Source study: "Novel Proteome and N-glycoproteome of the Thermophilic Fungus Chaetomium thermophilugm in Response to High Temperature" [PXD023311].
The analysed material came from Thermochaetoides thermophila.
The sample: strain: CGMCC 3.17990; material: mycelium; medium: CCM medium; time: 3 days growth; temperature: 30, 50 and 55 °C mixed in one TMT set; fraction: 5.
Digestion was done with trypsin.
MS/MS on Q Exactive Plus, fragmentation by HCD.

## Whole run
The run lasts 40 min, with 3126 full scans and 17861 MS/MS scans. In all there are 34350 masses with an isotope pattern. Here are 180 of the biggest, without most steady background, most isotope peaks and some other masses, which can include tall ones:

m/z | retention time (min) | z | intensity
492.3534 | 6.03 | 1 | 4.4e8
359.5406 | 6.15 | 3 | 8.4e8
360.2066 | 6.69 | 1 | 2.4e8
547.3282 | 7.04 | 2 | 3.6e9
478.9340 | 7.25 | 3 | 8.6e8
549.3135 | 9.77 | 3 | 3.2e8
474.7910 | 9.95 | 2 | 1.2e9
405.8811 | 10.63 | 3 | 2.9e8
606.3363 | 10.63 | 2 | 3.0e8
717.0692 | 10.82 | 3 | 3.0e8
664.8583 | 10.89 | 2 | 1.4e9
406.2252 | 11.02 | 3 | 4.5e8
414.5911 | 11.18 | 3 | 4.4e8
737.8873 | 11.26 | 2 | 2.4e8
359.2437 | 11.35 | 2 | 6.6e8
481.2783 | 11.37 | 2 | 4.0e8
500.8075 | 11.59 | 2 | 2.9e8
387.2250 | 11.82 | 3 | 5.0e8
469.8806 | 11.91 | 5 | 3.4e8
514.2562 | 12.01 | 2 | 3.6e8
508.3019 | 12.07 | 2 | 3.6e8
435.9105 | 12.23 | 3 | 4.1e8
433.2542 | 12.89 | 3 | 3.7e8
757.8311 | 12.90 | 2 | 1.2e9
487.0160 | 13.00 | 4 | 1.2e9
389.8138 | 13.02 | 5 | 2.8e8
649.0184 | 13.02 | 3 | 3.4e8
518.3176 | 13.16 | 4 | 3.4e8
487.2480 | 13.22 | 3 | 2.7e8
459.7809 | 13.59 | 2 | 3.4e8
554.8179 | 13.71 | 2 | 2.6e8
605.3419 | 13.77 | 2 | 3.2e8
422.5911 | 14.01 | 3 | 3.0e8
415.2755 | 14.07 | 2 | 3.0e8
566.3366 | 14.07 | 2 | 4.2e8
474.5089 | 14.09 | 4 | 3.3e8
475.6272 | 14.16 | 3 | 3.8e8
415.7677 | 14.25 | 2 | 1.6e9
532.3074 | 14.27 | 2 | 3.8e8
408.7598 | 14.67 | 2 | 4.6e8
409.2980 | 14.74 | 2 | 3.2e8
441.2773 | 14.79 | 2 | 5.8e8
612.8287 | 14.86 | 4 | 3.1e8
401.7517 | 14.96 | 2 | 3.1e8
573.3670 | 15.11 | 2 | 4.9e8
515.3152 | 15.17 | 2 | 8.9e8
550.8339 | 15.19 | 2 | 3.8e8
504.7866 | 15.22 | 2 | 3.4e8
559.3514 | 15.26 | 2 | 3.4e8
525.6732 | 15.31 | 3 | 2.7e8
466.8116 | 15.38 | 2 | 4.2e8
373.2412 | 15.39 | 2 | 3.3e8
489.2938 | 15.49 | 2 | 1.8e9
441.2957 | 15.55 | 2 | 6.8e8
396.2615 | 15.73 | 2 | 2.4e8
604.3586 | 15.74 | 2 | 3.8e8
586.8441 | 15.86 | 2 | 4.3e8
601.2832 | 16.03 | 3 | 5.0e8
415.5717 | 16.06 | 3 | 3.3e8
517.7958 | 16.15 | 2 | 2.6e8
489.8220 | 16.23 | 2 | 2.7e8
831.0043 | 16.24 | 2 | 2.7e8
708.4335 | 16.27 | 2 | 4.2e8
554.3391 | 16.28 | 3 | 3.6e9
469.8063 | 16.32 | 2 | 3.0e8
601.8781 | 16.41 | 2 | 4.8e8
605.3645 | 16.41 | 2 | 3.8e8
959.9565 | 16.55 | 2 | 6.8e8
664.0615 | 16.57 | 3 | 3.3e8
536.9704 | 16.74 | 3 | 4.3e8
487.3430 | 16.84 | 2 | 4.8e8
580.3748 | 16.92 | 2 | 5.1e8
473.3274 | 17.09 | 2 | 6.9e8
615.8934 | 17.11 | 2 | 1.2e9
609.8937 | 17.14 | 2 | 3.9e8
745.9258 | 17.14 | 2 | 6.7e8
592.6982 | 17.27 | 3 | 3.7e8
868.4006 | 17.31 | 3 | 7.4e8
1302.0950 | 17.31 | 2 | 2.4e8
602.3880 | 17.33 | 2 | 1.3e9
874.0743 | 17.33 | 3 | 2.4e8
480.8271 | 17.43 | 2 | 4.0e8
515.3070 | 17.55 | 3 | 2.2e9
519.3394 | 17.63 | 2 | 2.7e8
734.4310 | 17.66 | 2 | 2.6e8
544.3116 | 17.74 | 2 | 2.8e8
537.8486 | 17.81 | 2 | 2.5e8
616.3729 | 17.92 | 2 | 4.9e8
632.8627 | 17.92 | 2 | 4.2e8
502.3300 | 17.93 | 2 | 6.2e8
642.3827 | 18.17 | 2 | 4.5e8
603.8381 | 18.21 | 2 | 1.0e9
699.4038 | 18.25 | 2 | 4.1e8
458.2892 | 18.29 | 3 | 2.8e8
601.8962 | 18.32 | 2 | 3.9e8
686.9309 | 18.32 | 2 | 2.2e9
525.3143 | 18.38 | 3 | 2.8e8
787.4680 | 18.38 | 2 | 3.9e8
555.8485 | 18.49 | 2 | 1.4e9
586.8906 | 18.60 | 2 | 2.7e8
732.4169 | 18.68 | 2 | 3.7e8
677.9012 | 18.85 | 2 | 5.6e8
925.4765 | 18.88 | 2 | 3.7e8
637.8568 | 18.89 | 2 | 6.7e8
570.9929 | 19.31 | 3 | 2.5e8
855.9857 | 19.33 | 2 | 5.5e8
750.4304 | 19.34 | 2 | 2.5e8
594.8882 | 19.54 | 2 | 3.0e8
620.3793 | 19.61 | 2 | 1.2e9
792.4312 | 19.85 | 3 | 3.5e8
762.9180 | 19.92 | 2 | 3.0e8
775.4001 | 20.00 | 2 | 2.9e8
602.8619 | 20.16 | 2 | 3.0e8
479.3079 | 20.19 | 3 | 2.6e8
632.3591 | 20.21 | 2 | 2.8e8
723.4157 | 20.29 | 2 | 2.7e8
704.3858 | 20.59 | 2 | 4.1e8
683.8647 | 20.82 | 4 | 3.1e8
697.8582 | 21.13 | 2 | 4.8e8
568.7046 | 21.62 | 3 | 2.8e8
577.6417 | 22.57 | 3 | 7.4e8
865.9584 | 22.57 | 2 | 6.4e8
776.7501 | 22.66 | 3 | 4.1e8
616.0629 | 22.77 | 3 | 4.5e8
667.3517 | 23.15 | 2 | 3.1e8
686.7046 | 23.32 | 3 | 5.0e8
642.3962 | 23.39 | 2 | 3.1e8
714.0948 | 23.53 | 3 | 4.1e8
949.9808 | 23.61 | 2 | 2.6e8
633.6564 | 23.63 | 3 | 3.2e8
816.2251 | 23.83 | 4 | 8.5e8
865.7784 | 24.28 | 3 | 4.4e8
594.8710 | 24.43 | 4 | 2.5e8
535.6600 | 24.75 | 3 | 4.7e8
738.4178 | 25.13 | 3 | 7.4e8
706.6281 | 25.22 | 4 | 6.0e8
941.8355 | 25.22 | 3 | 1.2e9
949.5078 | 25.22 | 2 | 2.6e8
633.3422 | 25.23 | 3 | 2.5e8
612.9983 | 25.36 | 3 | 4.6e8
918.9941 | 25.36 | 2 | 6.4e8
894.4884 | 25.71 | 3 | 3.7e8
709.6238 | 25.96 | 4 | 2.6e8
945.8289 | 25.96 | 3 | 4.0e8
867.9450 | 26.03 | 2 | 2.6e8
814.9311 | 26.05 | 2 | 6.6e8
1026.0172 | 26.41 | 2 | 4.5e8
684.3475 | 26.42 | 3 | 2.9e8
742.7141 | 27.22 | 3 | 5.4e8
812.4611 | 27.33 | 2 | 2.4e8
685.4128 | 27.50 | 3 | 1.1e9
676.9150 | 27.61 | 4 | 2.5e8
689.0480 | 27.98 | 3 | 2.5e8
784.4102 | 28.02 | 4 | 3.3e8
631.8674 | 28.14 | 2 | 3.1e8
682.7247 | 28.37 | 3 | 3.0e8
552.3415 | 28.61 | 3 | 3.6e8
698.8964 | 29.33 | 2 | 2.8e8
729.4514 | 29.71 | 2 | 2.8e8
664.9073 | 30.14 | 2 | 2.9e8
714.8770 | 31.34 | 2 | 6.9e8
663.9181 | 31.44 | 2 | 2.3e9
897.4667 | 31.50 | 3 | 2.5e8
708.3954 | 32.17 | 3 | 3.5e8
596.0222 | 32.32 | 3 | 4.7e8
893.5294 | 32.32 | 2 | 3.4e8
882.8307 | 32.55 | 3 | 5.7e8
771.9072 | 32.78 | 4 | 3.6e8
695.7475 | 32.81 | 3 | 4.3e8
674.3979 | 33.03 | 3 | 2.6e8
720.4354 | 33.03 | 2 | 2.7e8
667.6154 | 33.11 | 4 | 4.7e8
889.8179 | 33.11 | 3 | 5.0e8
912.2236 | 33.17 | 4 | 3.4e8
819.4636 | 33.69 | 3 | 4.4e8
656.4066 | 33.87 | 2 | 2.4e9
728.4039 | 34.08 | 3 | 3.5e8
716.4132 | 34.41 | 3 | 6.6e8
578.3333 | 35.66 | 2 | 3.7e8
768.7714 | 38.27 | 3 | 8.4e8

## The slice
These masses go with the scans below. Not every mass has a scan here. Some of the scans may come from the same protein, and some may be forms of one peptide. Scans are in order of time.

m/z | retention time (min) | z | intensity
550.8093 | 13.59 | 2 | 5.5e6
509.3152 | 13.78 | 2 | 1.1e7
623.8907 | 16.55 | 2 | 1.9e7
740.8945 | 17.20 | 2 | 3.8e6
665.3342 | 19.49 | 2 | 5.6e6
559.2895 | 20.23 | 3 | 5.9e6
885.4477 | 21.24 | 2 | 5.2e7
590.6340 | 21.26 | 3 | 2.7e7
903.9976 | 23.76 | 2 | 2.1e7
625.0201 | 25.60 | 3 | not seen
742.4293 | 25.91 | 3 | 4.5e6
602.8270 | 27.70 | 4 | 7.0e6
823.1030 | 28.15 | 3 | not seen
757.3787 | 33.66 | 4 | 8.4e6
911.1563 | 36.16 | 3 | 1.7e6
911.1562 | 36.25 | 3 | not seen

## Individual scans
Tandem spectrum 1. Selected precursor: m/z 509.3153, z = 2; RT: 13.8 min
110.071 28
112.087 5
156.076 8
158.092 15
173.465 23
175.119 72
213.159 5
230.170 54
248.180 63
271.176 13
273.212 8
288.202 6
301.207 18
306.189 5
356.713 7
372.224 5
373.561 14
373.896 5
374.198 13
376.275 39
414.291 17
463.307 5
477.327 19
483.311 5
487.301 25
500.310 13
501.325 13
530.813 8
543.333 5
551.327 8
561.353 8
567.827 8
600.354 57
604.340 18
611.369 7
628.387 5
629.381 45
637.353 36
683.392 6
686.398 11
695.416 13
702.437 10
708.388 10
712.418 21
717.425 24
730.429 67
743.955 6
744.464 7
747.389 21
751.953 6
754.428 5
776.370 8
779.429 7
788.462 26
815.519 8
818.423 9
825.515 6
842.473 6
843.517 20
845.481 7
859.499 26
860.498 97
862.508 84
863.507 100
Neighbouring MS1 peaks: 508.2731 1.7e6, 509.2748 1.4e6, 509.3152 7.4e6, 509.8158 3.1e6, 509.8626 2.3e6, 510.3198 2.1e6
Candidates:
- [+229.1629]-ALSQTLR [80%]
Protein: Uncharacterized protein (CTHT_0005880, G0RY93, Chaetomium thermophilum), if the peptide is right
Fragment ions:
110.071 28 ?
112.087 5 imm R-NH3
156.076 8 ?
158.092 15 y1-NH3+
173.465 23 ?
175.119 72 y1+
213.159 5 ?
230.170 54 intact tag
248.180 63 ?
271.176 13 y2-NH3+
273.212 8 a1+
288.202 6 y2+
301.207 18 b1+
306.189 5 ?
356.713 7 ?
372.224 5 y3-NH3+
373.561 14 ?
373.896 5 ?
374.198 13 ?
376.275 39 ?
414.291 17 b2+
463.307 5 ?
477.327 19 ?
483.311 5 b3-H2O+
487.301 25 ?
500.310 13 parent-H2O++
501.325 13 b3+
530.813 8 ?
543.333 5 ?
551.327 8 ?
561.353 8 ?
567.827 8 ?
600.354 57 ?
604.340 18 y5+
611.369 7 b4-H2O+
628.387 5 ?
629.381 45 b4+
637.353 36 ?
683.392 6 ?
686.398 11 ?
695.416 13 ?
702.437 10 a5+
708.388 10 ?
712.418 21 b5-H2O+
717.425 24 y6+
730.429 67 b5+
743.955 6 ?
744.464 7 ?
747.389 21 ?
751.953 6 ?
754.428 5 ?
776.370 8 ?
779.429 7 ?
788.462 26 ?
815.519 8 a6+
818.423 9 ?
825.515 6 ?
842.473 6 ?
843.517 20 b6+
845.481 7 ?
859.499 26 ?
860.498 97 ?
862.508 84 ?
863.507 100 ?

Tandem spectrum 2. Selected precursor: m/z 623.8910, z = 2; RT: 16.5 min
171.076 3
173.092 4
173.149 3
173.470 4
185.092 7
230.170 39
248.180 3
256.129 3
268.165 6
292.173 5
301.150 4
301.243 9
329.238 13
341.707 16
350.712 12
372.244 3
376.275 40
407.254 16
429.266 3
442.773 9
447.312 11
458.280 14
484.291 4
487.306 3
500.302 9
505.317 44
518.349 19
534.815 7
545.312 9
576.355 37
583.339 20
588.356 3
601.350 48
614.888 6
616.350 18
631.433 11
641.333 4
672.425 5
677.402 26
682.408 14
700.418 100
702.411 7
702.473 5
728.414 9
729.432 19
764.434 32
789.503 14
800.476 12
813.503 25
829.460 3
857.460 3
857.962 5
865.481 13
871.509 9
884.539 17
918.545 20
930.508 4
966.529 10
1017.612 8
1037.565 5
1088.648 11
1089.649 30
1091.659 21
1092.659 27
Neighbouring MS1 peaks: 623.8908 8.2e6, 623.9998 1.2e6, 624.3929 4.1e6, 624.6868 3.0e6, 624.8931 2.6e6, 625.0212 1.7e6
Candidates:
- [+229.1629]-VESAIAAK[+229.1629] [99%]
Protein: RNA binding protein (CTHT_0023360, G0S4S5, Chaetomium thermophilum)
Fragment ions:
171.076 3 ?
173.092 4 ?
173.149 3 ?
173.470 4 ?
185.092 7 ?
230.170 39 intact tag
248.180 3 ?
256.129 3 ?
268.165 6 ?
292.173 5 ?
301.150 4 ?
301.243 9 a1+
329.238 13 b1+
341.707 16 ?
350.712 12 ?
372.244 3 ?
376.275 40 y1+
407.254 16 ?
429.266 3 ?
442.773 9 ?
447.312 11 y2+
458.280 14 b2+
484.291 4 ?
487.306 3 ?
500.302 9 ?
505.317 44 ?
518.349 19 y3+
534.815 7 ?
545.312 9 b3+
576.355 37 ?
583.339 20 ?
588.356 3 a4+
601.350 48 ?
614.888 6 parent-H2O++
616.350 18 b4+
631.433 11 y4+
641.333 4 ?
672.425 5 ?
677.402 26 ?
682.408 14 ?
700.418 100 ?
702.411 7 ?
702.473 5 y5+
728.414 9 ?
729.432 19 b5+
764.434 32 ?
789.503 14 y6+
800.476 12 b6+
813.503 25 ?
829.460 3 ?
857.460 3 ?
857.962 5 ?
865.481 13 ?
871.509 9 b7+
884.539 17 ?
918.545 20 y7+
930.508 4 ?
966.529 10 ?
1017.612 8 ?
1037.565 5 ?
1088.648 11 ?
1089.649 30 ?
1091.659 21 ?
1092.659 27 ?

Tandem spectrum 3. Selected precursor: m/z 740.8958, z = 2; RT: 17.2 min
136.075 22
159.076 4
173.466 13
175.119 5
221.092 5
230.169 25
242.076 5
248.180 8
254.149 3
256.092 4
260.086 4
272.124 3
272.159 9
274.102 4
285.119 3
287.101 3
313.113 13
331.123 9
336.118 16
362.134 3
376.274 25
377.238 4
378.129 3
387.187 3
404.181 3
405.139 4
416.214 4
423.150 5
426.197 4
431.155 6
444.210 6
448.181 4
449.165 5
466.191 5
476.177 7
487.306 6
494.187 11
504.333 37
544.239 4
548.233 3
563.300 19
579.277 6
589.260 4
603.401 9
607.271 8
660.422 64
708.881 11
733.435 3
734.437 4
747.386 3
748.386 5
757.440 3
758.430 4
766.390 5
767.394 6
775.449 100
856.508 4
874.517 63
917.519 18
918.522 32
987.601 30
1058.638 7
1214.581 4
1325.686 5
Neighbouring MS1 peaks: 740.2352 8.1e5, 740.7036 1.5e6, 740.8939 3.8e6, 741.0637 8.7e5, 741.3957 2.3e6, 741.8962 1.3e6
Candidates:
- YGDSALVDGVQK[+229.1629] [99%]
Protein: acetyl-CoA C-acetyltransferase (CTHT_0054890, G0SBV1, Chaetomium thermophilum)
Fragment ions:
136.075 22 imm Y
159.076 4 SA internal
173.466 13 ?
175.119 5 ?
221.092 5 b2+
230.169 25 intact tag
242.076 5 GDS-H2O internal
248.180 8 ?
254.149 3 SAL-H2O internal
256.092 4 DSA-H2O internal
260.086 4 GDS internal
272.124 3 VDG internal
272.159 9 SAL internal
274.102 4 DSA internal
285.119 3 ?
287.101 3 ?
313.113 13 ?
331.123 9 GDSA internal
336.118 16 b3+
362.134 3 ?
376.274 25 y1+
377.238 4 ?
378.129 3 ?
387.187 3 DSAL internal
404.181 3 ?
405.139 4 b4-H2O+
416.214 4 ?
423.150 5 b4+
426.197 4 ?
431.155 6 ?
444.210 6 ?
448.181 4 ?
449.165 5 ?
466.191 5 a5+
476.177 7 b5-H2O+
487.306 6 y2-NH3+
494.187 11 b5+
504.333 37 y2+
544.239 4 ?
548.233 3 ?
563.300 19 ?
579.277 6 a6+
589.260 4 b6-H2O+
603.401 9 y3+
607.271 8 b6+
660.422 64 y4+
708.881 11 ?
733.435 3 ?
734.437 4 ?
747.386 3 ?
748.386 5 ?
757.440 3 y5-H2O+
758.430 4 ?
766.390 5 ?
767.394 6 ?
775.449 100 y5+
856.508 4 y6-H2O+
874.517 63 y6+
917.519 18 ?
918.522 32 ?
987.601 30 y7+
1058.638 7 y8+
1214.581 4 ?
1325.686 5 ?

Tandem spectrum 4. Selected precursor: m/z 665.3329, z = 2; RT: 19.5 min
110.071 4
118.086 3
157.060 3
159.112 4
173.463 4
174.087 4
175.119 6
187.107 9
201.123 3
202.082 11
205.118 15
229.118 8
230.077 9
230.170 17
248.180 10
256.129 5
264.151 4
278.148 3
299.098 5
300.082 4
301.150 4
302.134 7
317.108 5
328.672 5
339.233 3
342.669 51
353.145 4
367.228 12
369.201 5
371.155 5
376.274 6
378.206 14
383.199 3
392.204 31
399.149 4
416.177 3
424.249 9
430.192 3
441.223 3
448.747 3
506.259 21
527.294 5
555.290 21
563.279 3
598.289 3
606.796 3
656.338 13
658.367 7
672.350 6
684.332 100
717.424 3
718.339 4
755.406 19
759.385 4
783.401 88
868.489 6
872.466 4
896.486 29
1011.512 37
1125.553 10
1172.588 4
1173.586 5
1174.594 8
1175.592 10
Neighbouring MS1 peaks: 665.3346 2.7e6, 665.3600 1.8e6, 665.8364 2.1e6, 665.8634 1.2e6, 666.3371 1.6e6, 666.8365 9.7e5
Candidates:
- [+229.1629]-HGMEVLDNSV [99%]
Protein: NADP-dependent oxidoreductase domain-containing protein (CTHT_0067010, G0SGN7, Chaetomium thermophilum)
Fragment ions:
110.071 4 imm H
118.086 3 y1+
157.060 3 ?
159.112 4 ?
173.463 4 ?
174.087 4 NS-CO internal
175.119 6 ?
187.107 9 y2-H2O+
201.123 3 EV-CO internal
202.082 11 NS internal
205.118 15 y2+
229.118 8 EV internal
230.077 9 DN internal
230.170 17 intact tag
248.180 10 ?
256.129 5 ?
264.151 4 ?
278.148 3 ?
299.098 5 DNS-H2O internal
300.082 4 ?
301.150 4 y3-H2O+
302.134 7 y3-NH3+
317.108 5 DNS internal
328.672 5 ?
339.233 3 a1+
342.669 51 ?
353.145 4 ?
367.228 12 b1+
369.201 5 ?
371.155 5 ?
376.274 6 ?
378.206 14 ?
383.199 3 b5-H2O++
392.204 31 b5++
399.149 4 ?
416.177 3 y4-H2O+
424.249 9 b2+
430.192 3 LDNS internal
441.223 3 ?
448.747 3 b6++
506.259 21 b7++
527.294 5 a3+
555.290 21 b3+
563.279 3 b8++
598.289 3 b9-NH3++
606.796 3 b9++
656.338 13 a4+
658.367 7 ?
672.350 6 ?
684.332 100 b4+
717.424 3 ?
718.339 4 ?
755.406 19 a5+
759.385 4 ?
783.401 88 b5+
868.489 6 a6+
872.466 4 ?
896.486 29 b6+
1011.512 37 b7+
1125.553 10 b8+
1172.588 4 ?
1173.586 5 ?
1174.594 8 ?
1175.592 10 ?
Probable second peptide in the scan: [+229.1629]-AGAQDSIPWR (2+, m/z 665.36): 175.119: y1+ | 658.367: y5+ | 672.350: b5+ | 759.385: b6+ | 872.466: b7+

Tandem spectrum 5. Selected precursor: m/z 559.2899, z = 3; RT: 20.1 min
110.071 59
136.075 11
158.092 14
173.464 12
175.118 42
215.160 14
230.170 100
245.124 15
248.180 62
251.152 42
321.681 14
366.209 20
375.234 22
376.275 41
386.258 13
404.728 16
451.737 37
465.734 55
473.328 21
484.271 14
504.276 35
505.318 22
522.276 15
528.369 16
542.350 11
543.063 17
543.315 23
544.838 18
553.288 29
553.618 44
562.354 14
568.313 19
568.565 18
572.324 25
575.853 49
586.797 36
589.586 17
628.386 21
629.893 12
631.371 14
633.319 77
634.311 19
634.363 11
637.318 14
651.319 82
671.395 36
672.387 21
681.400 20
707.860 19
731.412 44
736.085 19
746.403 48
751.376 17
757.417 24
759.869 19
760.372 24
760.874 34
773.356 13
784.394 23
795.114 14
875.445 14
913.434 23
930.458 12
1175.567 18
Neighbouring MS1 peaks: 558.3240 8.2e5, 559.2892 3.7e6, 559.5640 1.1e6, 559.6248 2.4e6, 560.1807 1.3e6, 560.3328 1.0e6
Candidates:
- [+229.1629]-RDWNEIEEISR [99%]
Protein: Probable vacuolar protein sorting-associated protein 16 homolog (CTHT_0026760, G0S6M7, Chaetomium thermophilum)
Fragment ions:
110.071 59 ?
136.075 11 ?
158.092 14 y1-NH3+
173.464 12 ?
175.118 42 y1+
215.160 14 ?
230.170 100 intact tag
245.124 15 y2-NH3+
248.180 62 ?
251.152 42 b2++
321.681 14 ?
366.209 20 ?
375.234 22 y3+
376.275 41 ?
386.258 13 ?
404.728 16 ?
451.737 37 ?
465.734 55 b5++
473.328 21 ?
484.271 14 b2-NH3+
504.276 35 y4+
505.318 22 ?
522.276 15 b6++
528.369 16 ?
542.350 11 ?
543.063 17 ?
543.315 23 ?
544.838 18 ?
553.288 29 parent-H2O+++
553.618 44 parent-NH3+++
562.354 14 ?
568.313 19 ?
568.565 18 ?
572.324 25 ?
575.853 49 ?
586.797 36 b7++
589.586 17 ?
628.386 21 ?
629.893 12 ?
631.371 14 ?
633.319 77 y5+
634.311 19 ?
634.363 11 ?
637.318 14 ?
651.319 82 b8++
671.395 36 ?
672.387 21 ?
681.400 20 ?
707.860 19 b9++
731.412 44 ?
736.085 19 ?
746.403 48 y6+
751.376 17 b10++
757.417 24 ?
759.869 19 ?
760.372 24 ?
760.874 34 ?
773.356 13 ?
784.394 23 b4-NH3+
795.114 14 ?
875.445 14 y7+
913.434 23 b5-NH3+
930.458 12 b5+
1175.567 18 y9+

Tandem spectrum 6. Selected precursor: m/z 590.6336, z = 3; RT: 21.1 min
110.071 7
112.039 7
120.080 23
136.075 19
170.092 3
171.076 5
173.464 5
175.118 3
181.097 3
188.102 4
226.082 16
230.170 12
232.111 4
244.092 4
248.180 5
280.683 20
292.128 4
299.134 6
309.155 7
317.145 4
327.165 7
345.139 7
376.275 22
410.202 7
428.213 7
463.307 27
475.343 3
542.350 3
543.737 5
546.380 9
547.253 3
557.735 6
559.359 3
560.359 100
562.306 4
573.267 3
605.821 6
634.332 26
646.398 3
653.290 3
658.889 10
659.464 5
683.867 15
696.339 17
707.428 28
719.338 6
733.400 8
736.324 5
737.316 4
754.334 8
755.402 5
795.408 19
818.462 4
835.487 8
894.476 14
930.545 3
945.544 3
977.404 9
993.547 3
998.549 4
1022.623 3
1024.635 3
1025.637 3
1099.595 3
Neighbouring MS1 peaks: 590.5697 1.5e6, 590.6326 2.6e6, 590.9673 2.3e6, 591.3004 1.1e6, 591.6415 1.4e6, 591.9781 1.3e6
Candidates:
- [+42.0106]-SNTPTQTYQFPSK[+229.1629] [99%]
Protein: NADH-ubiquinone oxidoreductase-like protein (CTHT_0011100, G0S0S8, Chaetomium thermophilum)
Fragment ions:
110.071 7 ?
112.039 7 ?
120.080 23 imm F
136.075 19 imm Y
170.092 3 ?
171.076 5 ?
173.464 5 ?
175.118 3 ?
181.097 3 ?
188.102 4 ?
226.082 16 b2-H2O+
230.170 12 intact tag
232.111 4 ?
244.092 4 b2+
248.180 5 ?
280.683 20 y3++
292.128 4 YQ internal
299.134 6 ?
309.155 7 PTQ-H2O internal
317.145 4 a3+
327.165 7 PTQ internal
345.139 7 b3+
376.275 22 y1+
410.202 7 ?
428.213 7 TPTQ internal
463.307 27 y2+
475.343 3 ?
542.350 3 y3-H2O+
543.737 5 ?
546.380 9 ?
547.253 3 ?
557.735 6 ?
559.359 3 ?
560.359 100 y3+
562.306 4 ?
573.267 3 ?
605.821 6 y8-NH3++
634.332 26 ?
646.398 3 ?
653.290 3 b6-H2O+
658.889 10 ?
659.464 5 ?
683.867 15 ?
696.339 17 ?
707.428 28 y4+
719.338 6 PTQTYQ internal
733.400 8 ?
736.324 5 ?
737.316 4 ?
754.334 8 b7-H2O+
755.402 5 ?
795.408 19 ?
818.462 4 y5-NH3+
835.487 8 y5+
894.476 14 ?
930.545 3 ?
945.544 3 ?
977.404 9 ?
993.547 3 ?
998.549 4 y6+
1022.623 3 ?
1024.635 3 ?
1025.637 3 ?
1099.595 3 y7+

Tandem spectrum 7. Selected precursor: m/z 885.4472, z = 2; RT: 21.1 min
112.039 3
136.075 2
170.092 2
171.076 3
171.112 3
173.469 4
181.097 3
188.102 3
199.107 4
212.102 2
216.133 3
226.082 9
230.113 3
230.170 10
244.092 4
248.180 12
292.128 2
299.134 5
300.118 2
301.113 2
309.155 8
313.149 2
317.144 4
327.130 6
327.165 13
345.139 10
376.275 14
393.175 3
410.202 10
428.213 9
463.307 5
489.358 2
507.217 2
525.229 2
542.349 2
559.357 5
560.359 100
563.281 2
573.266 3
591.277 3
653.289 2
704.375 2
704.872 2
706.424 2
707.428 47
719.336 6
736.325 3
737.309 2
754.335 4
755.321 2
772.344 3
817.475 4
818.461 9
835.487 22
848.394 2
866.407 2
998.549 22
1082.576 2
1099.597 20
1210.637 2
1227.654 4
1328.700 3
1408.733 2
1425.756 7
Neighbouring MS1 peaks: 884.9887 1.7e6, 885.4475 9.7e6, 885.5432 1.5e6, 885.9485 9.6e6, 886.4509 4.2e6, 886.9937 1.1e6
The same neutral mass as scan 6, in a different charge state and at about the same time. Shared peaks include that scan's b3+, y1+, y2+, y3+, y4+, y5+, y6+ and y7+.
Candidates:
- [+42.0106]-SNTPTQTYQFPSK[+229.1629] [99%]
Protein: NADH-ubiquinone oxidoreductase-like protein (CTHT_0011100, G0S0S8, Chaetomium thermophilum)
Fragment ions:
112.039 3 ?
136.075 2 imm Y
170.092 2 ?
171.076 3 ?
171.112 3 TP-CO internal
173.469 4 ?
181.097 3 TP-H2O internal
188.102 3 ?
199.107 4 TP internal
212.102 2 TQ-H2O internal
216.133 3 ?
226.082 9 b2-H2O+
230.113 3 TQ internal
230.170 10 intact tag
244.092 4 b2+
248.180 12 ?
292.128 2 YQ internal
299.134 5 ?
300.118 2 ?
301.113 2 ?
309.155 8 PTQ-H2O internal
313.149 2 NTP internal
317.144 4 a3+
327.130 6 b3-H2O+
327.165 13 PTQ internal
345.139 10 b3+
376.275 14 y1+
393.175 3 QTY internal
410.202 10 ?
428.213 9 TPTQ internal
463.307 5 y2+
489.358 2 ?
507.217 2 ?
525.229 2 b5-H2O+
542.349 2 y3-H2O+
559.357 5 ?
560.359 100 y3+
563.281 2 ?
573.266 3 ?
591.277 3 PTQTY internal
653.289 2 b6-H2O+
704.375 2 y10-H2O++
704.872 2 y10-NH3++
706.424 2 ?
707.428 47 y4+
719.336 6 PTQTYQ internal
736.325 3 ?
737.309 2 ?
754.335 4 b7-H2O+
755.321 2 b7-NH3+
772.344 3 b7+
817.475 4 y5-H2O+
818.461 9 y5-NH3+
835.487 22 y5+
848.394 2 ?
866.407 2 ?
998.549 22 y6+
1082.576 2 y7-NH3+
1099.597 20 y7+
1210.637 2 y8-NH3+
1227.654 4 y8+
1328.700 3 y9+
1408.733 2 y10-NH3+
1425.756 7 y10+

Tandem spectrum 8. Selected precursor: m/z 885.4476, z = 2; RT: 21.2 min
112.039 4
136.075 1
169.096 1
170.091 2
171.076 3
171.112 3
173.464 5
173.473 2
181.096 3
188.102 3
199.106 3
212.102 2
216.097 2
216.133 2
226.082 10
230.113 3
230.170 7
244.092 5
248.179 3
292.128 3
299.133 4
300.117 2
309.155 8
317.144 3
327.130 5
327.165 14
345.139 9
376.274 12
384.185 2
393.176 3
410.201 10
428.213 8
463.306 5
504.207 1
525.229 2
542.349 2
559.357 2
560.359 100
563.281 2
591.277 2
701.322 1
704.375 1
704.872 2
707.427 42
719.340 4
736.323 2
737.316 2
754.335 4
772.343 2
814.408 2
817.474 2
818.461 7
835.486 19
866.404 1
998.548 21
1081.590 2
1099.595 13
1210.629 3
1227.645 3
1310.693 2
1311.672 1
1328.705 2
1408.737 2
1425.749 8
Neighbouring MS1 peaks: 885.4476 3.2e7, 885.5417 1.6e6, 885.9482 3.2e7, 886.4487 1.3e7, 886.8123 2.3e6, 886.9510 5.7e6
The same precursor as scan 7 and at about the same time. Recurring here: that scan's y3+, y4+, y5+, y6+, y7+, y8+, y9+ and y10+.
Candidates:
- [+42.0106]-SNTPTQTYQFPSK[+229.1629] [99%]
Protein: NADH-ubiquinone oxidoreductase-like protein (CTHT_0011100, G0S0S8, Chaetomium thermophilum)
Fragment ions:
112.039 4 ?
136.075 1 imm Y
169.096 1 ?
170.091 2 ?
171.076 3 ?
171.112 3 TP-CO internal
173.464 5 ?
173.473 2 ?
181.096 3 TP-H2O internal
188.102 3 ?
199.106 3 TP internal
212.102 2 TQ-H2O internal
216.097 2 a2+
216.133 2 ?
226.082 10 b2-H2O+
230.113 3 TQ internal
230.170 7 intact tag
244.092 5 b2+
248.179 3 ?
292.128 3 YQ internal
299.133 4 ?
300.117 2 ?
309.155 8 PTQ-H2O internal
317.144 3 a3+
327.130 5 b3-H2O+
327.165 14 PTQ internal
345.139 9 b3+
376.274 12 y1+
384.185 2 ?
393.176 3 QTY internal
410.201 10 ?
428.213 8 TPTQ internal
463.306 5 y2+
504.207 1 ?
525.229 2 b5-H2O+
542.349 2 y3-H2O+
559.357 2 ?
560.359 100 y3+
563.281 2 ?
591.277 2 PTQTY internal
701.322 1 ?
704.375 1 y10-H2O++
704.872 2 y10-NH3++
707.427 42 y4+
719.340 4 ?
736.323 2 ?
737.316 2 ?
754.335 4 b7-H2O+
772.343 2 b7+
814.408 2 ?
817.474 2 y5-H2O+
818.461 7 y5-NH3+
835.486 19 y5+
866.404 1 ?
998.548 21 y6+
1081.590 2 y7-H2O+
1099.595 13 y7+
1210.629 3 y8-NH3+
1227.645 3 y8+
1310.693 2 y9-H2O+
1311.672 1 y9-NH3+
1328.705 2 y9+
1408.737 2 y10-NH3+
1425.749 8 y10+

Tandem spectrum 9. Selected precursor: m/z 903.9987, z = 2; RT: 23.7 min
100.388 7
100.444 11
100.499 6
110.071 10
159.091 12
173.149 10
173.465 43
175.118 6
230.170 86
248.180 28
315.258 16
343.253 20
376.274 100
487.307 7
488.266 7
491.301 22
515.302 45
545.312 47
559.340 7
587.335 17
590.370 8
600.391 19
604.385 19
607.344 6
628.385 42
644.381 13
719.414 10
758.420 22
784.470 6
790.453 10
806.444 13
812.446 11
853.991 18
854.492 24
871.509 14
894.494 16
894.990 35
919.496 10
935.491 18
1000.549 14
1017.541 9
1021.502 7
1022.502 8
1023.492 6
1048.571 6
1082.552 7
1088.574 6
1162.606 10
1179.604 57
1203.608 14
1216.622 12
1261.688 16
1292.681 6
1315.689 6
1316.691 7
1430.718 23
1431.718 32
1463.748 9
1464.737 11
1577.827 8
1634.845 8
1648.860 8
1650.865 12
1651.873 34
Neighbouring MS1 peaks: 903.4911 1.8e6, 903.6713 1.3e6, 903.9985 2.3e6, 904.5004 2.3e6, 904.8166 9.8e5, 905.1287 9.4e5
Candidates:
- [+229.1629]-LSDVNIESEVDK[+229.1629] via the M+1 peak [99%]
Protein: Beta-mannosidase B (CTHT_0073870, G0SHY9, Chaetomium thermophilum)
Fragment ions:
100.388 7 ?
100.444 11 ?
100.499 6 ?
110.071 10 ?
159.091 12 ?
173.149 10 ?
173.465 43 ?
175.118 6 ?
230.170 86 intact tag
248.180 28 ?
315.258 16 a1+
343.253 20 b1+
376.274 100 y1+
487.307 7 ?
488.266 7 ?
491.301 22 y2+
515.302 45 ?
545.312 47 b3+
559.340 7 ?
587.335 17 ?
590.370 8 y3+
600.391 19 ?
604.385 19 ?
607.344 6 ?
628.385 42 ?
644.381 13 b4+
719.414 10 y4+
758.420 22 b5+
784.470 6 ?
790.453 10 ?
806.444 13 y5+
812.446 11 ?
853.991 18 ?
854.492 24 ?
871.509 14 b6+
894.494 16 parent-H2O++
894.990 35 parent-NH3++
919.496 10 ?
935.491 18 y6+
1000.549 14 b7+
1017.541 9 ?
1021.502 7 ?
1022.502 8 ?
1023.492 6 ?
1048.571 6 y7+
1082.552 7 ?
1088.574 6 ?
1162.606 10 y8+
1179.604 57 ?
1203.608 14 ?
1216.622 12 b9+
1261.688 16 y9+
1292.681 6 ?
1315.689 6 b10+
1316.691 7 b10+ isotope
1430.718 23 b11+
1431.718 32 b11+ isotope
1463.748 9 y11+
1464.737 11 ?
1577.827 8 ?
1634.845 8 ?
1648.860 8 ?
1650.865 12 ?
1651.873 34 ?

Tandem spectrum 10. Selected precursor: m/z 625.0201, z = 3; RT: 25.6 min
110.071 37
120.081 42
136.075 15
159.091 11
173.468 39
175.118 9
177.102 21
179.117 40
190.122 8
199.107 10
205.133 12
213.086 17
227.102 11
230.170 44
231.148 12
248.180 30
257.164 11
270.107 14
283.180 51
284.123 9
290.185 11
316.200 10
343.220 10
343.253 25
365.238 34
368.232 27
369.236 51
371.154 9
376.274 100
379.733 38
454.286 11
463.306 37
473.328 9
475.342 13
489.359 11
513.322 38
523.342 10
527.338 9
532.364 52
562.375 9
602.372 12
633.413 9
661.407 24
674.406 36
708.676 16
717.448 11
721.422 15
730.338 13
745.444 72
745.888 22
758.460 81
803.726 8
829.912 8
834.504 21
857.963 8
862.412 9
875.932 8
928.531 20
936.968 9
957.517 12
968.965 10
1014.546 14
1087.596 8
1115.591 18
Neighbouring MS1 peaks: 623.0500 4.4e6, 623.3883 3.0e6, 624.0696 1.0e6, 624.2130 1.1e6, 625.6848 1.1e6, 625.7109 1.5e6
Candidates:
- [+229.1629]-LPSFAPDGTPEGVK[+229.1629] [99%]
Protein: NADP-dependent oxidoreductase domain-containing protein (CTHT_0067010, G0SGN7, Chaetomium thermophilum)
Fragment ions:
110.071 37 ?
120.081 42 imm F
136.075 15 ?
159.091 11 ?
173.468 39 ?
175.118 9 ?
177.102 21 ?
179.117 40 ?
190.122 8 ?
199.107 10 ?
205.133 12 ?
213.086 17 ?
227.102 11 ?
230.170 44 intact tag
231.148 12 ?
248.180 30 ?
257.164 11 ?
270.107 14 PDG internal
283.180 51 ?
284.123 9 APD internal
290.185 11 ?
316.200 10 ?
343.220 10 ?
343.253 25 b1+
365.238 34 ?
368.232 27 ?
369.236 51 ?
371.154 9 PDGT internal
376.274 100 y1+
379.733 38 y5++
454.286 11 ?
463.306 37 ?
473.328 9 ?
475.342 13 y2+
489.359 11 ?
513.322 38 ?
523.342 10 ?
527.338 9 b3+
532.364 52 y3+
562.375 9 ?
602.372 12 ?
633.413 9 ?
661.407 24 y4+
674.406 36 b4+
708.676 16 ?
717.448 11 a5+
721.422 15 ?
730.338 13 ?
745.444 72 b5+
745.888 22 ?
758.460 81 y5+
803.726 8 ?
829.912 8 ?
834.504 21 ?
857.963 8 ?
862.412 9 ?
875.932 8 ?
928.531 20 ?
936.968 9 ?
957.517 12 b7+
968.965 10 ?
1014.546 14 b8+
1087.596 8 a9+
1115.591 18 b9+

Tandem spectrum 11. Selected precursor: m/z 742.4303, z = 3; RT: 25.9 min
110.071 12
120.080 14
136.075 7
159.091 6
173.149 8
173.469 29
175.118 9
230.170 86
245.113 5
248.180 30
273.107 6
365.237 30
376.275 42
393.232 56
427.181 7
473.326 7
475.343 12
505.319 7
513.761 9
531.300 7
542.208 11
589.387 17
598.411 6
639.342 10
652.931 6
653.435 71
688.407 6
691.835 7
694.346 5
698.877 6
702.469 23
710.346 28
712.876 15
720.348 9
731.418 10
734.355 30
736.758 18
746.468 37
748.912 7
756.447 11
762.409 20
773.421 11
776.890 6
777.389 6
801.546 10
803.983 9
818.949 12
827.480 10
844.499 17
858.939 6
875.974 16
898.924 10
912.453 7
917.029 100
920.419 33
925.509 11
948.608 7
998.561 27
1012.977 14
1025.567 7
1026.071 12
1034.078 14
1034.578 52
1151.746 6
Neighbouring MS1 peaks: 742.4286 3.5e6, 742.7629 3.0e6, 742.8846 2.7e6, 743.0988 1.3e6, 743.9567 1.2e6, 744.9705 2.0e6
Candidates:
- [+229.1629]-YPEDADK[+229.1629]FVLNVK[+229.1629] [99%]
Protein: NADP-dependent oxidoreductase domain-containing protein (CTHT_0067010, G0SGN7, Chaetomium thermophilum)
Fragment ions:
110.071 12 ?
120.080 14 imm F
136.075 7 imm Y
159.091 6 ?
173.149 8 ?
173.469 29 ?
175.118 9 ?
230.170 86 intact tag
245.113 5 ?
248.180 30 ?
273.107 6 ?
365.237 30 a1+
376.275 42 y1+
393.232 56 b1+
427.181 7 ?
473.326 7 ?
475.343 12 y2+
505.319 7 ?
513.761 9 ?
531.300 7 ?
542.208 11 ?
589.387 17 y3+
598.411 6 ?
639.342 10 b7++
652.931 6 ?
653.435 71 y7++
688.407 6 ?
691.835 7 ?
694.346 5 ?
698.877 6 ?
702.469 23 y4+
710.346 28 ?
712.876 15 b8++
720.348 9 ?
731.418 10 ?
734.355 30 b4+
736.758 18 parent-NH3+++
746.468 37 y9++
748.912 7 ?
756.447 11 ?
762.409 20 b9++
773.421 11 ?
776.890 6 ?
777.389 6 ?
801.546 10 y5+
803.983 9 y10++
818.949 12 b10++
827.480 10 ?
844.499 17 ?
858.939 6 ?
875.974 16 b11++
898.924 10 ?
912.453 7 ?
917.029 100 y12++
920.419 33 b6+
925.509 11 b12++
948.608 7 y6+
998.561 27 ?
1012.977 14 ?
1025.567 7 ?
1026.071 12 ?
1034.078 14 ?
1034.578 52 ?
1151.746 6 ?

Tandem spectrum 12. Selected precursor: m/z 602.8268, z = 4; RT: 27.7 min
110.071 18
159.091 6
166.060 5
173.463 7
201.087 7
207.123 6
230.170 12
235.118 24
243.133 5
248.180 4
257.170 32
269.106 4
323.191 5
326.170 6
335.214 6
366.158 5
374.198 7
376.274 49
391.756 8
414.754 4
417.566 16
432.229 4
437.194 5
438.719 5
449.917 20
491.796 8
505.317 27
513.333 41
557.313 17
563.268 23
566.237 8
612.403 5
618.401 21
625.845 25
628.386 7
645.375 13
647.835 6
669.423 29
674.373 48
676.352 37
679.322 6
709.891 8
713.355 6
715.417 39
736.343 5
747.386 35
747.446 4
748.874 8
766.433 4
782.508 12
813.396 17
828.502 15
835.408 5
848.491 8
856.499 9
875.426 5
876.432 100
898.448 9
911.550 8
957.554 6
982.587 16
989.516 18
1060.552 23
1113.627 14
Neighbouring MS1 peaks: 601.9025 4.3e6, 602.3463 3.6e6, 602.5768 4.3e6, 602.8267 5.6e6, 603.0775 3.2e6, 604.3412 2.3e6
Candidates:
- [+229.1629]-DSMLAEIAPHMAEIGVHK[+229.1629] via the M+1 peak [99%]
Protein: RNA binding protein (CTHT_0023360, G0S4S5, Chaetomium thermophilum)
Fragment ions:
110.071 18 imm H
159.091 6 ?
166.060 5 ?
173.463 7 ?
201.087 7 AE internal
207.123 6 PH-CO internal
230.170 12 intact tag
235.118 24 PH internal
243.133 5 EI internal
248.180 4 ?
257.170 32 y2++
269.106 4 HM internal
323.191 5 ?
326.170 6 ?
335.214 6 y4++
366.158 5 PHM internal
374.198 7 ?
376.274 49 y1+
391.756 8 y5++
414.754 4 ?
417.566 16 y9+++
432.229 4 b2+
437.194 5 APHM internal
438.719 5 ?
449.917 20 y10+++
491.796 8 y7++
505.317 27 ?
513.333 41 y2+
557.313 17 y8++
563.268 23 b3+
566.237 8 PHMAE internal
612.403 5 y3+
618.401 21 ?
625.845 25 y9++
628.386 7 ?
645.375 13 ?
647.835 6 b10++
669.423 29 y4+
674.373 48 y10++
676.352 37 b4+
679.322 6 PHMAEI internal
709.891 8 y11++
713.355 6 b11++
715.417 39 ?
736.343 5 ?
747.386 35 b5+
747.446 4 ?
748.874 8 b12++
766.433 4 y12++
782.508 12 y5+
813.396 17 b13++
828.502 15 ?
835.408 5 ?
848.491 8 ?
856.499 9 ?
875.426 5 ?
876.432 100 b6+
898.448 9 b15++
911.550 8 y6+
957.554 6 ?
982.587 16 y7+
989.516 18 b7+
1060.552 23 b8+
1113.627 14 y8+

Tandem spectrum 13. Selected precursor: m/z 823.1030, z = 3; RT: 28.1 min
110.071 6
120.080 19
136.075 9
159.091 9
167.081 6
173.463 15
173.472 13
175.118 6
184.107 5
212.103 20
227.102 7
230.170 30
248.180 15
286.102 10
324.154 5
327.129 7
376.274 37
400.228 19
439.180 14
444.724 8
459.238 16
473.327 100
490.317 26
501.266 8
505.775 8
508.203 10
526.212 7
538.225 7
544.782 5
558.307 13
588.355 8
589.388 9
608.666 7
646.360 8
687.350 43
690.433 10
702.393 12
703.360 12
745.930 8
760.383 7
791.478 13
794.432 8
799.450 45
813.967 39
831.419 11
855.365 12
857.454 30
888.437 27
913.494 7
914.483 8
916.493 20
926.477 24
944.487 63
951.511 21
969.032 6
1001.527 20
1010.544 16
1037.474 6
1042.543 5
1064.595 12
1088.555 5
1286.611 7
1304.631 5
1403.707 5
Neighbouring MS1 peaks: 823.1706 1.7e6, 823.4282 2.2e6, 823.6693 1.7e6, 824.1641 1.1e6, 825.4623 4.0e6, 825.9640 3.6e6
Candidates:
- [+229.1629]-Q[+0.9840]C[+57.0215]ALGAGLSESVIC[+57.0215]TTVNK[+229.1629] [98%]
Protein: acetyl-CoA C-acetyltransferase (CTHT_0054890, G0SBV1, Chaetomium thermophilum)
Fragment ions:
110.071 6 ?
120.080 19 ?
136.075 9 ?
159.091 9 ?
167.081 6 ?
173.463 15 ?
173.472 13 ?
175.118 6 ?
184.107 5 ?
212.103 20 ?
227.102 7 ?
230.170 30 intact tag
248.180 15 ?
286.102 10 ?
324.154 5 ?
327.129 7 ?
376.274 37 y1+
400.228 19 ?
439.180 14 ?
444.724 8 ?
459.238 16 ?
473.327 100 ?
490.317 26 y2+
501.266 8 ?
505.775 8 ?
508.203 10 ?
526.212 7 ?
538.225 7 ?
544.782 5 ?
558.307 13 ?
588.355 8 ?
589.388 9 y3+
608.666 7 ?
646.360 8 ?
687.350 43 ?
690.433 10 y4+
702.393 12 ?
703.360 12 b4+
745.930 8 ?
760.383 7 b5+
791.478 13 y5+
794.432 8 ?
799.450 45 ?
813.967 39 ?
831.419 11 b6+
855.365 12 ?
857.454 30 ?
888.437 27 b7+
913.494 7 ?
914.483 8 ?
916.493 20 ?
926.477 24 ?
944.487 63 ?
951.511 21 y6+
969.032 6 ?
1001.527 20 b8+
1010.544 16 ?
1037.474 6 ?
1042.543 5 ?
1064.595 12 y7+
1088.555 5 b9+
1286.611 7 b11-H2O+
1304.631 5 b11+
1403.707 5 b12+

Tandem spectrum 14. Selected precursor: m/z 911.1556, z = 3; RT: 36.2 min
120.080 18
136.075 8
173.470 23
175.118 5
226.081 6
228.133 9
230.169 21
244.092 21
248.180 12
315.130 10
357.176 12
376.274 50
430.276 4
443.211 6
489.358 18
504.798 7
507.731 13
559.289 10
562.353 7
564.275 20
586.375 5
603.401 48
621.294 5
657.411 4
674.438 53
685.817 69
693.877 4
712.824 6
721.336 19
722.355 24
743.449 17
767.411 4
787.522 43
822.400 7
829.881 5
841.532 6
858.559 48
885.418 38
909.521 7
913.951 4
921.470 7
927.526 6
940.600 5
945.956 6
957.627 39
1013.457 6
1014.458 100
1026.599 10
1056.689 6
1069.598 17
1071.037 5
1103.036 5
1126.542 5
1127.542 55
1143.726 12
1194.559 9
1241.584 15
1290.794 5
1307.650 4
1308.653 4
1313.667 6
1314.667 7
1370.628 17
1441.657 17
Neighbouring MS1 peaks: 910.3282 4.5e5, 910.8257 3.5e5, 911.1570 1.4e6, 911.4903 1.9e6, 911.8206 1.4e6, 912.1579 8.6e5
Candidates:
- [+229.1629]-DVDYYEINEAFSVVALANIK[+229.1629] [99%]
Protein: acetyl-CoA C-acetyltransferase (CTHT_0054890, G0SBV1, Chaetomium thermophilum)
Fragment ions:
120.080 18 imm F
136.075 8 imm Y
173.470 23 ?
175.118 5 ?
226.081 6 NE-H2O internal
228.133 9 IN internal
230.169 21 intact tag
244.092 21 NE internal
248.180 12 ?
315.130 10 NEA internal
357.176 12 EIN internal
376.274 50 y1+
430.276 4 ?
443.211 6 ?
489.358 18 y2+
504.798 7 ?
507.731 13 ?
559.289 10 b3+
562.353 7 ?
564.275 20 ?
586.375 5 y3-NH3+
603.401 48 y3+
621.294 5 ?
657.411 4 y4-NH3+
674.438 53 y4+
685.817 69 ?
693.877 4 ?
712.824 6 ?
721.336 19 ?
722.355 24 b4+
743.449 17 ?
767.411 4 ?
787.522 43 y5+
822.400 7 ?
829.881 5 ?
841.532 6 y6-NH3+
858.559 48 y6+
885.418 38 b5+
909.521 7 ?
913.951 4 ?
921.470 7 ?
927.526 6 ?
940.600 5 y7-NH3+
945.956 6 ?
957.627 39 y7+
1013.457 6 ?
1014.458 100 b6+
1026.599 10 ?
1056.689 6 y8+
1069.598 17 ?
1071.037 5 ?
1103.036 5 ?
1126.542 5 ?
1127.542 55 b7+
1143.726 12 y9+
1194.559 9 ?
1241.584 15 b8+
1290.794 5 y10+
1307.650 4 ?
1308.653 4 ?
1313.667 6 ?
1314.667 7 ?
1370.628 17 b9+
1441.657 17 b10+

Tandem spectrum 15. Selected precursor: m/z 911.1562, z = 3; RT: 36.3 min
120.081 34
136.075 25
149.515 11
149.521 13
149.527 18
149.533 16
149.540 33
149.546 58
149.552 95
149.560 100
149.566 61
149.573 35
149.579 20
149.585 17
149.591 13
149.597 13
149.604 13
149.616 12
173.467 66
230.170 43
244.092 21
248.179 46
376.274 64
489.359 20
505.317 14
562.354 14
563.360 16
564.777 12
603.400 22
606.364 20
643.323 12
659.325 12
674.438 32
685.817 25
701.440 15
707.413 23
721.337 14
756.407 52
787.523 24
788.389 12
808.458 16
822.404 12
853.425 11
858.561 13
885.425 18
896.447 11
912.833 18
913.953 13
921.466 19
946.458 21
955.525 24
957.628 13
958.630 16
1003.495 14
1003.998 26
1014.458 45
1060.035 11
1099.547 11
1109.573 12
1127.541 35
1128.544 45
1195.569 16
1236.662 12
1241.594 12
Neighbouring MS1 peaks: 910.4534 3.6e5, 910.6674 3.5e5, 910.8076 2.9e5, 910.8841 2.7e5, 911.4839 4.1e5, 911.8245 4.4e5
The same precursor as scan 14 and at about the same time. Recurring here: scan 14's b8+, y1+, y2+, y3+, y4+, y5+, y6+ and y7+.
Candidates:
- [+229.1629]-DVDYYEINEAFSVVALANIK[+229.1629] [99%]
Protein: acetyl-CoA C-acetyltransferase (CTHT_0054890, G0SBV1, Chaetomium thermophilum)
Fragment ions:
120.081 34 imm F
136.075 25 imm Y
149.515 11 ?
149.521 13 ?
149.527 18 ?
149.533 16 ?
149.540 33 ?
149.546 58 ?
149.552 95 ?
149.560 100 ?
149.566 61 ?
149.573 35 ?
149.579 20 ?
149.585 17 ?
149.591 13 ?
149.597 13 ?
149.604 13 ?
149.616 12 ?
173.467 66 ?
230.170 43 intact tag
244.092 21 ?
248.179 46 ?
376.274 64 y1+
489.359 20 y2+
505.317 14 ?
562.354 14 ?
563.360 16 y9-H2O++
564.777 12 ?
603.400 22 y3+
606.364 20 ?
643.323 12 ?
659.325 12 ?
674.438 32 y4+
685.817 25 ?
701.440 15 ?
707.413 23 ?
721.337 14 ?
756.407 52 ?
787.523 24 y5+
788.389 12 ?
808.458 16 ?
822.404 12 ?
853.425 11 ?
858.561 13 y6+
885.425 18 b5+
896.447 11 ?
912.833 18 ?
913.953 13 ?
921.466 19 ?
946.458 21 ?
955.525 24 ?
957.628 13 y7+
958.630 16 y7+ isotope
1003.495 14 ?
1003.998 26 ?
1014.458 45 b6+
1060.035 11 ?
1099.547 11 a7+
1109.573 12 ?
1127.541 35 b7+
1128.544 45 b7+ isotope
1195.569 16 ?
1236.662 12 ?
1241.594 12 b8+

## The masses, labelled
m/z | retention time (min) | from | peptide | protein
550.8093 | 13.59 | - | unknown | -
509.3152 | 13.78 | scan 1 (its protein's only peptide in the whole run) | [+229.1629]-ALSQTLR (uncertain) | Uncharacterized protein (G0RY93), if the peptide is right (rests on one peptide)
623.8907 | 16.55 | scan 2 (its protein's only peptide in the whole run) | [+229.1629]-VESAIAAK[+229.1629] | RNA binding protein (G0S4S5) (rests on one peptide)
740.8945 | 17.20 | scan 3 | YGDSALVDGVQK[+229.1629] | acetyl-CoA C-acetyltransferase (G0SBV1)
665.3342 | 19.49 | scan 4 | [+229.1629]-HGMEVLDNSV | NADP-dependent oxidoreductase domain-containing protein (G0SGN7)
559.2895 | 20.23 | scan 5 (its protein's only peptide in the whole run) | [+229.1629]-RDWNEIEEISR | Probable vacuolar protein sorting-associated protein 16 homolog (G0S6M7) (rests on one peptide)
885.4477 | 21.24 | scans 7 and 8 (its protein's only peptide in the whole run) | [+42.0106]-SNTPTQTYQFPSK[+229.1629] | NADH-ubiquinone oxidoreductase-like protein (G0S0S8) (rests on one peptide)
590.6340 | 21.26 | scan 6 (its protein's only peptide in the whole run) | [+42.0106]-SNTPTQTYQFPSK[+229.1629] | NADH-ubiquinone oxidoreductase-like protein (G0S0S8) (rests on one peptide)
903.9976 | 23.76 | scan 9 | [+229.1629]-LSDVNIESEVDK[+229.1629] via the M+1 peak | Beta-mannosidase B (G0SHY9)
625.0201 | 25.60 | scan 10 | [+229.1629]-LPSFAPDGTPEGVK[+229.1629] | NADP-dependent oxidoreductase domain-containing protein (G0SGN7)
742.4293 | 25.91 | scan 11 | [+229.1629]-YPEDADK[+229.1629]FVLNVK[+229.1629] | NADP-dependent oxidoreductase domain-containing protein (G0SGN7)
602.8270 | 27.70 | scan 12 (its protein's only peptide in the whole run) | [+229.1629]-DSMLAEIAPHMAEIGVHK[+229.1629] via the M+1 peak | RNA binding protein (G0S4S5) (rests on one peptide)
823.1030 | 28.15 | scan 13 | [+229.1629]-Q[+0.9840]C[+57.0215]ALGAGLSESVIC[+57.0215]TTVNK[+229.1629] | acetyl-CoA C-acetyltransferase (G0SBV1)
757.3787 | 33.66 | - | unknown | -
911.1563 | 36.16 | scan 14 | [+229.1629]-DVDYYEINEAFSVVALANIK[+229.1629] | acetyl-CoA C-acetyltransferase (G0SBV1)
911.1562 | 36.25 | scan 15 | [+229.1629]-DVDYYEINEAFSVVALANIK[+229.1629] | acetyl-CoA C-acetyltransferase (G0SBV1)

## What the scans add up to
- Scans 2 and 12: 2 peptides of RNA binding protein (CTHT_0023360, G0S4S5, Chaetomium thermophilum). These scans cover residues 495-502 and 687-704 of its 1192 residues.
- Scans 3, 13, 14 and 15: 3 peptides of acetyl-CoA C-acetyltransferase (CTHT_0054890, G0SBV1, Chaetomium thermophilum). These scans cover residues 72-90, 138-149 and 314-333 of its 398 residues.
- Scans 4, 10 and 11: 3 peptides of NADP-dependent oxidoreductase domain-containing protein (CTHT_0067010, G0SGN7, Chaetomium thermophilum). These scans cover residues 71-83, 88-101 and 324-333 of its 333 residues.